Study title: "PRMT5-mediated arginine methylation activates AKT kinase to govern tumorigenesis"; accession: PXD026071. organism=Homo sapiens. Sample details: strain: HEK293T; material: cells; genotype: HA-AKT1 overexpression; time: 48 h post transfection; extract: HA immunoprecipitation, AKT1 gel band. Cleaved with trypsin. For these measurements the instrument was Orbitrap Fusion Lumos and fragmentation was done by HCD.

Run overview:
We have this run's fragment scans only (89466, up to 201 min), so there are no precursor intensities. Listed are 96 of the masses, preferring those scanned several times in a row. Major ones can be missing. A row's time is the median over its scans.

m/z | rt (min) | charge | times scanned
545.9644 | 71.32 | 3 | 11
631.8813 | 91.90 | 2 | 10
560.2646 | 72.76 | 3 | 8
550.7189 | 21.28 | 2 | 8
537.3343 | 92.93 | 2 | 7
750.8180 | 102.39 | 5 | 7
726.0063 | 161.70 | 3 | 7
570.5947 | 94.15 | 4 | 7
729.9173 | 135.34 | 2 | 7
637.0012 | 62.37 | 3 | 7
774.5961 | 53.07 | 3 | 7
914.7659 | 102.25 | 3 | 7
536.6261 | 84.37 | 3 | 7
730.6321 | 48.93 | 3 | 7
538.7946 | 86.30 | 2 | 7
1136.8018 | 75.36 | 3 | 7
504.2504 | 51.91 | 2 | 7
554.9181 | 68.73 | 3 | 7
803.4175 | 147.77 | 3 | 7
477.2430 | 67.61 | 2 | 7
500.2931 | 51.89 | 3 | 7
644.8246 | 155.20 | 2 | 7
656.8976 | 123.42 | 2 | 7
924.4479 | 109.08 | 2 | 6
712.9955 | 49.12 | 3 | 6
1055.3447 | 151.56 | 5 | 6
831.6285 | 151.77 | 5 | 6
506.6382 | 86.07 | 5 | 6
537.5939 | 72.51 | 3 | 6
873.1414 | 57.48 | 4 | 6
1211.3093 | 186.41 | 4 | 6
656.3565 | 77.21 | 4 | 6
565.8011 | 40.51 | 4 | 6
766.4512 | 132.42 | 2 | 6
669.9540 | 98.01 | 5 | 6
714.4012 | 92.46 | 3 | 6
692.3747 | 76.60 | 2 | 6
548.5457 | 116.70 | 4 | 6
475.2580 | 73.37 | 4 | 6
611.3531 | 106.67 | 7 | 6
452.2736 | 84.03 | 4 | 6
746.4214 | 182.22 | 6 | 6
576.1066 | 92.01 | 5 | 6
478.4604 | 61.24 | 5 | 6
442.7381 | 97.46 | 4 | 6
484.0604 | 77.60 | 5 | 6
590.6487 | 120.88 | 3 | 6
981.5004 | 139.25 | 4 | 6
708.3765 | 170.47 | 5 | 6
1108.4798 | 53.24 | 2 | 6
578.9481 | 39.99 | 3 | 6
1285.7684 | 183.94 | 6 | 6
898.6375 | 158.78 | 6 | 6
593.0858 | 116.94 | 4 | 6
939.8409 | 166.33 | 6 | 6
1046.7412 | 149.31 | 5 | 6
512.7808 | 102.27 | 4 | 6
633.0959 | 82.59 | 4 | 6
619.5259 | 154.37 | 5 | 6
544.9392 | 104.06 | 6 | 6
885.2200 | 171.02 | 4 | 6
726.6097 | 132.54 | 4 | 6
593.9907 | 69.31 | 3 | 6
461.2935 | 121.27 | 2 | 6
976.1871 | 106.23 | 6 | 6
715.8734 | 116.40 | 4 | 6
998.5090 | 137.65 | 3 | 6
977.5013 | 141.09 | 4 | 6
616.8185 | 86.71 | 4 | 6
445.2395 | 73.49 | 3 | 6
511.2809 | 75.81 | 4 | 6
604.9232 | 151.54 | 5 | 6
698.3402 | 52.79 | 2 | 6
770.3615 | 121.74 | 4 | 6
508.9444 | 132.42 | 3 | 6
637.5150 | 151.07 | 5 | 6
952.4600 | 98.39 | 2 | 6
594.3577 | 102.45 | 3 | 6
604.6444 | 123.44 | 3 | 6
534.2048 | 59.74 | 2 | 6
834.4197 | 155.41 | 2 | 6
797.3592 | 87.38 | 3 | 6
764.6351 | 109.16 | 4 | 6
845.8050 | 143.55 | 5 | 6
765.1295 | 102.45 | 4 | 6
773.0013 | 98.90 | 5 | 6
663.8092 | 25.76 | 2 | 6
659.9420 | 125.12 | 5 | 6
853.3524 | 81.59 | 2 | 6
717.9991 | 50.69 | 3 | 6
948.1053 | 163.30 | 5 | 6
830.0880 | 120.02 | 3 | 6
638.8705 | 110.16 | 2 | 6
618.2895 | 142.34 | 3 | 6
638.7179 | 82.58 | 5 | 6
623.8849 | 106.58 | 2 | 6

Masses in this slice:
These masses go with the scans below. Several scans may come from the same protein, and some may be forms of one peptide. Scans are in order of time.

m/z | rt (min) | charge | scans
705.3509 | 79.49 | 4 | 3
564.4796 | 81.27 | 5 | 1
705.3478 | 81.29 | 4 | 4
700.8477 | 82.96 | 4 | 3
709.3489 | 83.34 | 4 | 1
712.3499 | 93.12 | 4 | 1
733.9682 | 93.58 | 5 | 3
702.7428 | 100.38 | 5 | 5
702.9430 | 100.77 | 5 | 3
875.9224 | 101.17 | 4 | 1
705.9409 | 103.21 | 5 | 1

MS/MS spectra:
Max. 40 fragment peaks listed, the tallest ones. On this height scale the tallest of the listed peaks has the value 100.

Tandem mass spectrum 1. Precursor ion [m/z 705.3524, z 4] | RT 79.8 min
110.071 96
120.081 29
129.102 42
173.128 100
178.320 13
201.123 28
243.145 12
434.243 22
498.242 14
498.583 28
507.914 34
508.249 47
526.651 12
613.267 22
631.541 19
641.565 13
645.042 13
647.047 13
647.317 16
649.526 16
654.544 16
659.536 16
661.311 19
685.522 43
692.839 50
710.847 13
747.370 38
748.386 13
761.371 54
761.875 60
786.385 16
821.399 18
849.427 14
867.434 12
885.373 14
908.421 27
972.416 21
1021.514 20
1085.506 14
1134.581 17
Fragment annotation:
* 173.128 = a2
* 110.071 = immonium H
* 761.875 = b13++ M+1
* 761.371 = b13++
* 692.839 = b12++
* 508.249 = b13+++ M+1
* 129.102 = y1-H2O
* 507.914 = b13+++
* 120.081 = immonium F
* 201.123 = b2
* 908.421 = y17-NH3++
* 434.243 = y4-CH4SO
* 613.267 = y5
* 972.416 = y9
* 1134.581 = y11-CH4SO
* 885.373 = y8
* 498.242 = y4
* 1085.506 = y10
* 849.427 = b7
* 867.434 = b15++
* 243.145 = NK internal
ID: TVNKVC(cam)FHPTEAHVLLSGSQDGFM(ox)K [90%]

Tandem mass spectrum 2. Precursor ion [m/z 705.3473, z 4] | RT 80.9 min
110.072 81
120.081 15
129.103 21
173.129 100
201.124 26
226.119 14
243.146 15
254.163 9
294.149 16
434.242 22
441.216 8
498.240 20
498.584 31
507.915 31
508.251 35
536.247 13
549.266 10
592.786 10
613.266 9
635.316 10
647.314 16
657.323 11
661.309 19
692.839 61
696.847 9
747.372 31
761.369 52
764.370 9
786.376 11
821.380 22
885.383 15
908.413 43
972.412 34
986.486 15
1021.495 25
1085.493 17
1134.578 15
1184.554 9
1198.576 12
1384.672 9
The same precursor as scan 1. Recurring here: that scan's b12++, b13++, b13+++, y4, y5, y8, y9 and y10.
Fragment annotation:
* 173.129 = a2
* 110.072 = immonium H
* 692.839 = b12++
* 761.369 = b13++
* 908.413 = y9-CH4SO
* 508.251 = b13+++ M+1
* 972.412 = y9
* 507.915 = b13+++
* 201.124 = b2
* 1021.495 = y10-CH4SO
* 821.380 = y8-CH4SO
* 434.242 = y4-CH4SO
* 129.103 = y1-H2O
* 498.240 = y4
* 1085.493 = y10
* 294.149 = y2
* 120.081 = immonium F
* 885.383 = y8
* 986.486 = b8
* 1134.578 = y11-CH4SO
* 243.146 = NK internal
* 536.247 = PTEAH internal
* 1198.576 = y11
* 657.323 = b11++
* 635.316 = PTEAHV internal
* 549.266 = y5-CH4SO
* 1384.672 = b12
* 613.266 = y5
* 441.216 = y3
ID: TVNKVC(cam)FHPTEAHVLLSGSQDGFM(ox)K [99%]

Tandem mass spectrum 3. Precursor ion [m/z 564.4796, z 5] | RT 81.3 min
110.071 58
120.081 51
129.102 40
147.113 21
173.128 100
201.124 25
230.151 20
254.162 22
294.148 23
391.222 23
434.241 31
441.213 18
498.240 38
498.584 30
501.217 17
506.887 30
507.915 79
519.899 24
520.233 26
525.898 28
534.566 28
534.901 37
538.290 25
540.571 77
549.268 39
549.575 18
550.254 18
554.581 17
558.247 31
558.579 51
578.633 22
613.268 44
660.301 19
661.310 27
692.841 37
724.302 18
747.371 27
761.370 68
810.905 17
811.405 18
The same neutral mass as scan 2, in a different charge state and at about the same time. The peaks in common include scan 2's b2, b12++, b13++, b13+++, y2, y3, y4 and y5.
Fragment annotation:
* 173.128 = a2
* 507.915 = b13+++
* 761.370 = b13++
* 110.071 = immonium H
* 120.081 = immonium F
* 613.268 = y5
* 129.102 = y1-H2O
* 549.268 = y5-CH4SO
* 498.240 = y4
* 692.841 = b12++
* 434.241 = y4-CH4SO
* 201.124 = b2
* 294.148 = y2
* 578.633 = b15+++
* 147.113 = y1
* 230.151 = y2-CH4SO
* 811.405 = b14++ M+1
* 724.302 = y6-NH3
* 441.213 = y3
* 810.905 = b14++
ID: TVNKVC(cam)FHPTEAHVLLSGSQDGFM(ox)K [90%]

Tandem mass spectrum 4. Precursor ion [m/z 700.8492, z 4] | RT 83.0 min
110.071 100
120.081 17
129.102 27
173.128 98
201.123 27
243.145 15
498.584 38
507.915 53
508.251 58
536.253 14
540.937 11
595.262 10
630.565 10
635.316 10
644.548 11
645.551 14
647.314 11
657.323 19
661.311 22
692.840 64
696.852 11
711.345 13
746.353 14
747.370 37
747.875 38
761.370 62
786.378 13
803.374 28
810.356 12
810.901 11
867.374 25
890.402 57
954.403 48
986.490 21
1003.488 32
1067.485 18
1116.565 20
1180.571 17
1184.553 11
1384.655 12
Fragment annotation:
* 110.071 = immonium H
* 173.128 = a2
* 692.840 = b12++
* 761.370 = b13++
* 508.251 = b13+++ M+1
* 890.402 = y9-CH4SO
* 507.915 = b13+++
* 954.403 = y9
* 1003.488 = y10-CH4SO
* 803.374 = y8-CH4SO
* 129.102 = y1-H2O
* 201.123 = b2
* 867.374 = y8
* 986.490 = b8
* 1116.565 = y11-CH4SO
* 657.323 = b11++
* 1067.485 = y10
* 1180.571 = y11
* 120.081 = immonium F
* 243.145 = NK internal
* 746.353 = y7-CH4SO
* 810.356 = y7
* 1384.655 = b12
* 810.901 = b14++
* 540.937 = b14+++
* 595.262 = y5
* 635.316 = PTEAHV internal
ID: TVNKVC(cam)FHPTEAHVLLSGSQD(-h2o)GFM(ox)K [35%]

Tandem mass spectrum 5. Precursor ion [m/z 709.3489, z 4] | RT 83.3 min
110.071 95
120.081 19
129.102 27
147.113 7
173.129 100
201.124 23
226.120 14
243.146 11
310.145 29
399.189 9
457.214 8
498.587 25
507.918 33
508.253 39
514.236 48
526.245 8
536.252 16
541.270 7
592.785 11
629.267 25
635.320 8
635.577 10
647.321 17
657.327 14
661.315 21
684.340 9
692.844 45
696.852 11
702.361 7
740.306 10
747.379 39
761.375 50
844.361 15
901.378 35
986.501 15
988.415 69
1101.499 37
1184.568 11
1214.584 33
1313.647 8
Compared with scan 1, the neutral mass is about 15.99 Da heavier. Shared peaks include that scan's b2, b12++, b13++ and b13+++. Moved by the same mass: that scan's y4 to 514.236, y5 to 629.267, y8 to 901.378, y9 to 988.415, y10 to 1101.499.
Fragment annotation:
* 173.129 = a2
* 110.071 = immonium H
* 988.415 = y9
* 761.375 = b13++
* 514.236 = y4
* 692.844 = b12++
* 508.253 = b13+++ M+1
* 1101.499 = y10
* 901.378 = y8
* 1214.584 = y11
* 507.918 = b13+++
* 310.145 = y2
* 129.102 = y1-H2O
* 629.267 = y5
* 201.124 = b2
* 120.081 = immonium F
* 536.252 = PTEAH internal
* 844.361 = y7
* 986.501 = b8
* 657.327 = b11++
* 243.146 = NK internal
* 740.306 = y6-NH3
* 399.189 = PTEA internal
* 684.340 = b12-NH3++
* 635.320 = PTEAHV internal
* 1313.647 = b11
* 457.214 = y3
* 147.113 = y1
* 702.361 = b6
ID: TVNKVC(cam)FHPTEAHVLLSGSQDGFM(diox)K [90%]

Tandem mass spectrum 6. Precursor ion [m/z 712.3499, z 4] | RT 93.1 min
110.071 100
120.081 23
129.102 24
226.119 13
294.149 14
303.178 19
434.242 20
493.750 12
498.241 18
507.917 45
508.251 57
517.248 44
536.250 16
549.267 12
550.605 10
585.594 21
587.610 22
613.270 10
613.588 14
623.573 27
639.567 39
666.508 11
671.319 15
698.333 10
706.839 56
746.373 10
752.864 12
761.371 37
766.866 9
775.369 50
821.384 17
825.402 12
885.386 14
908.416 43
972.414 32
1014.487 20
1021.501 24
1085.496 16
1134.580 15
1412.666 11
Fragment annotation:
* 110.071 = immonium H
* 706.839 = b12++
* 775.369 = b13++
* 517.248 = b13+++
* 908.416 = y9-CH4SO
* 972.414 = y9
* 1021.501 = y10-CH4SO
* 129.102 = y1-H2O
* 120.081 = immonium F
* 434.242 = y4-CH4SO
* 1014.487 = b8
* 498.241 = y4
* 821.384 = y8-CH4SO
* 536.250 = PTEAH internal
* 1085.496 = y10
* 1134.580 = y11-CH4SO
* 671.319 = b11++
* 885.386 = y8
* 294.149 = y2
* 549.267 = y5-CH4SO
* 1412.666 = b12
* 613.270 = y5
ID: (fo)-TVNKVC(cam)FHPTEAHVLLSGSQDGFM(ox)K [30%]

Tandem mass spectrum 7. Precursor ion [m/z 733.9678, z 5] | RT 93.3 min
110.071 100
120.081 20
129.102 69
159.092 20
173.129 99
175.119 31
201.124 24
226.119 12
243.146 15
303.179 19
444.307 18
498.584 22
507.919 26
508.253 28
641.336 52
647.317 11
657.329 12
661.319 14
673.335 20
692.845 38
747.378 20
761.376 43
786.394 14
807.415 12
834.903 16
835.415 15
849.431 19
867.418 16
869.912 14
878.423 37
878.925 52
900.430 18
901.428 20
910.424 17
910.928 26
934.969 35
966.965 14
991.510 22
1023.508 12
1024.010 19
Against scan 1, this peptide measures about 847.42 Da heavier. Shared peaks include that scan's b2, b7, b12++, b13++ and b13+++.
Fragment annotation:
* 110.071 = immonium H
* 173.129 = a2
* 878.925 = y15-CH4SO++ M+1
* 641.336 = y10-CH4SO++
* 761.376 = b13++
* 692.845 = b12++
* 878.423 = y15-CH4SO++
* 934.969 = y16-CH4SO++
* 175.119 = y1
* 508.253 = b13+++ M+1
* 507.919 = b13+++
* 910.928 = y15++ M+1
* 201.124 = b2
* 991.510 = y17-CH4SO++
* 901.428 = y15-H2O++
* 120.081 = immonium F
* 673.335 = y10++
* 1024.010 = y17++ M+1
* 849.431 = b7
* 444.307 = y3
* 910.424 = y15++
* 243.146 = NK internal
* 966.965 = y16++
* 657.329 = b11++
* 1023.508 = y17++
ID: TVNKVC(cam)FHPTEAHVLLSGSQDGFM(ox)KC(cam)FDLRR [90%]

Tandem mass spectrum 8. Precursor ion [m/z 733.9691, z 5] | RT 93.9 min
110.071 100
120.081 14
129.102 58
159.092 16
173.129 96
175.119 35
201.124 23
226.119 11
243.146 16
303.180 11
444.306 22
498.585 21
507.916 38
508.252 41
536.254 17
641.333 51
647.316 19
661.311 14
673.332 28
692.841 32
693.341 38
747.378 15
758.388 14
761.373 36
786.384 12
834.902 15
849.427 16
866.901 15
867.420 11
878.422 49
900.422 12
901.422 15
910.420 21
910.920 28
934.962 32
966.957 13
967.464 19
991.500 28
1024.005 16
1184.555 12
Same precursor as scan 7. Recurring here: that scan's b12++, b13++, b13+++, y1, y3, y10++, y15++ and y16++.
Fragment annotation:
* 110.071 = immonium H
* 173.129 = a2
* 641.333 = y10-CH4SO++
* 878.422 = y15-CH4SO++
* 508.252 = b13+++ M+1
* 507.916 = b13+++
* 693.341 = b12++ M+1
* 761.373 = b13++
* 175.119 = y1
* 692.841 = b12++
* 934.962 = y16-CH4SO++
* 910.920 = y15++ M+1
* 673.332 = y10++
* 201.124 = b2
* 444.306 = y3
* 910.420 = y15++
* 967.464 = y16++ M+1
* 849.427 = b7
* 243.146 = NK internal
* 901.422 = y15-H2O++
* 834.902 = y14-CH4SO++
* 866.901 = y14++
* 120.081 = immonium F
* 966.957 = y16++
ID: TVNKVC(cam)FHPTEAHVLLSGSQDGFM(ox)KC(cam)FDLRR [90%]

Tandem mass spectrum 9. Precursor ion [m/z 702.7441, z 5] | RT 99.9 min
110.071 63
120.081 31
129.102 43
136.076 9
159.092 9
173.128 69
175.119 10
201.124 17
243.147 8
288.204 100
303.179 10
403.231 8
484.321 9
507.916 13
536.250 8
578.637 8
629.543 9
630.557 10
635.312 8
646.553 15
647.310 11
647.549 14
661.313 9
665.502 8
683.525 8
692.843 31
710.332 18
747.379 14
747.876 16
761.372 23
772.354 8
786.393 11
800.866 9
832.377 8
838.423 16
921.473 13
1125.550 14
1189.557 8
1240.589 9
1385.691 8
Compared with scan 7, the neutral mass is about 156.12 Da lighter. The peaks in common include scan 7's b2, b12++, b13++, b13+++ and y1. Moved by the same mass, divided by the ion's charge: scan 7's y15++ to 832.377 (y14++ here).
Fragment annotation:
* 288.204 = y2
* 173.128 = a2
* 110.071 = immonium H
* 120.081 = immonium F
* 692.843 = b12++
* 761.372 = b13++
* 710.332 = y5
* 201.124 = b2
* 838.423 = y6
* 1125.550 = y9-CH4SO
* 507.916 = b13+++
* 175.119 = y1
* 1240.589 = y10-CH4SO
* 578.637 = b15+++
* 536.250 = PTEAH internal
* 243.147 = NK internal
* 1189.557 = y9
* 832.377 = y14++
* 403.231 = y3
ID: TVNKVC(cam)FHPTEAHVLLSGSQDGFM(ox)KC(cam)FDLR [90%]

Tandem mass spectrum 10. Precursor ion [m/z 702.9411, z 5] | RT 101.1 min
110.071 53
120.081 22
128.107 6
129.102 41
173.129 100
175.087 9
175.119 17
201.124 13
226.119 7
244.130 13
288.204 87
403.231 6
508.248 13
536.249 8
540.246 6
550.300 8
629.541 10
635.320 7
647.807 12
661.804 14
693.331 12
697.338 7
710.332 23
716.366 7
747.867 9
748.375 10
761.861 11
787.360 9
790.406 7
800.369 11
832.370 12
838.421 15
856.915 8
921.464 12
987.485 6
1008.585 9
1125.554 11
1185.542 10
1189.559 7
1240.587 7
Against scan 9, this peptide measures about 0.99 Da heavier. Recurring here: scan 9's b2, y1, y2, y3, y5, y6, y9 and y14++. Shifted by that mass, divided by the ion's charge: that scan's b12++ to 693.331, b13++ to 761.861, b13+++ to 508.248.
Fragment annotation:
* 173.129 = a2
* 288.204 = y2
* 110.071 = immonium H
* 710.332 = y5
* 120.081 = immonium F
* 175.119 = y1
* 838.421 = y6
* 201.124 = b2
* 244.130 = N(deam)K internal
* 508.248 = b13+++
* 693.331 = b12++
* 921.464 = y7-CH4SO
* 832.370 = y14++
* 800.369 = y14-CH4SO++
* 761.861 = b13++
* 1125.554 = y9-CH4SO
* 550.300 = y4
* 536.249 = PTEAH internal
* 635.320 = PTEAHV internal
* 1189.559 = y9
* 1240.587 = y10-CH4SO
* 987.485 = b8
* 403.231 = y3
ID: TVN(deam)KVC(cam)FHPTEAHVLLSGSQDGFM(ox)KC(cam)FDLR [80%]

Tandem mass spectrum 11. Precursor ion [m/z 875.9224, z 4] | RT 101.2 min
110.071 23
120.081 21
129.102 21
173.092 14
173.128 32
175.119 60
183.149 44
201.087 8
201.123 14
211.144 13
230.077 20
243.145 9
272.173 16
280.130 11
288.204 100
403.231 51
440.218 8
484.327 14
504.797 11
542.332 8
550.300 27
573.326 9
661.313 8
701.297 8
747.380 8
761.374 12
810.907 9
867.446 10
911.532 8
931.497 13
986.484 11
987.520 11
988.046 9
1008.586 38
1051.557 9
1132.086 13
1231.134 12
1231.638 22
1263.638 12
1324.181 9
Fragment annotation:
* 288.204 = y2
* 175.119 = y1
* 403.231 = y3
* 173.128 = a2
* 550.300 = y4
* 110.071 = immonium H
* 120.081 = immonium F
* 173.092 = EA-CO internal
* 201.123 = b2
* 761.374 = b13++
* 986.484 = b8
* 867.446 = b15++
* 810.907 = b14++
* 243.145 = NK internal
* 542.332 = b5
* 201.087 = EA internal
* 701.297 = y5
ID: TVNKVC(cam)FHPTEAHVLLSGSQDGFM(ox)KC(triox)FDLR [40%]

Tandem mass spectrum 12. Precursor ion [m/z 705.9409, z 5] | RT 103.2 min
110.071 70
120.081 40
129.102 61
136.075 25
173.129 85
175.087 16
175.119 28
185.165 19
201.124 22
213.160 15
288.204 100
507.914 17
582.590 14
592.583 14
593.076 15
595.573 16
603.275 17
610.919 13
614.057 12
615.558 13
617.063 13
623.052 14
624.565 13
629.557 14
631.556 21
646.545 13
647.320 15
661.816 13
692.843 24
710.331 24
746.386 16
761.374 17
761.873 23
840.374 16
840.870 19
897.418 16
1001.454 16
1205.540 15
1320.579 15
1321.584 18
Fragment annotation:
* 288.204 = y2
* 173.129 = a2
* 110.071 = immonium H
* 120.081 = immonium F
* 175.119 = y1
* 692.843 = b12++
* 710.331 = y5
* 761.873 = b13++ M+1
* 201.124 = b2
* 185.165 = VL-CO internal
* 840.870 = y14++ M+1
* 1321.584 = y10 M+1
* 507.914 = b13+++
* 603.275 = y9++
* 761.374 = b13++
* 1001.454 = y7
* 840.374 = y14++
* 1205.540 = y9
* 1320.579 = y10
* 213.160 = VL internal
ID: TVNKVC(cam)FHPTEAHVLLSGSQDGFM(diox)KC(cam)FDLR [40%]

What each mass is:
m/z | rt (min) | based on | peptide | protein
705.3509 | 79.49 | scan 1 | TVNKVC(cam)FHPTEAHVLLSGSQDGFM(ox)K | WDR24
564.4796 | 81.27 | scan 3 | TVNKVC(cam)FHPTEAHVLLSGSQDGFM(ox)K | WDR24
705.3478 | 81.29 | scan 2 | TVNKVC(cam)FHPTEAHVLLSGSQDGFM(ox)K | WDR24
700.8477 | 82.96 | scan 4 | TVNKVC(cam)FHPTEAHVLLSGSQD(-h2o)GFM(ox)K (only a guess) | WDR24, if the peptide is right
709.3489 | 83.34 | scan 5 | TVNKVC(cam)FHPTEAHVLLSGSQDGFM(diox)K | WDR24
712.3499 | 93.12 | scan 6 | (fo)-TVNKVC(cam)FHPTEAHVLLSGSQDGFM(ox)K (only a guess) | WDR24, if the peptide is right
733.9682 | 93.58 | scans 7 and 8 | TVNKVC(cam)FHPTEAHVLLSGSQDGFM(ox)KC(cam)FDLRR | WDR24
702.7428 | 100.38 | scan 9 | TVNKVC(cam)FHPTEAHVLLSGSQDGFM(ox)KC(cam)FDLR | WDR24
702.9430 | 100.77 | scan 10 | TVN(deam)KVC(cam)FHPTEAHVLLSGSQDGFM(ox)KC(cam)FDLR (uncertain) | WDR24, if the peptide is right
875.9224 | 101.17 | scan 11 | TVNKVC(cam)FHPTEAHVLLSGSQDGFM(ox)KC(triox)FDLR (only a guess) | WDR24, if the peptide is right
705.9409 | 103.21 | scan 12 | TVNKVC(cam)FHPTEAHVLLSGSQDGFM(diox)KC(cam)FDLR (only a guess) | WDR24, if the peptide is right

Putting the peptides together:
- Scans 1, 2, 3, 5, 7, 8 and 9: 3 peptides of GATOR2 complex protein WDR24 (WDR24, Q96S15). These scans cover residues 122-152 of its 790 residues. Scans 4, 6, 10, 11 and 12 may belong here too.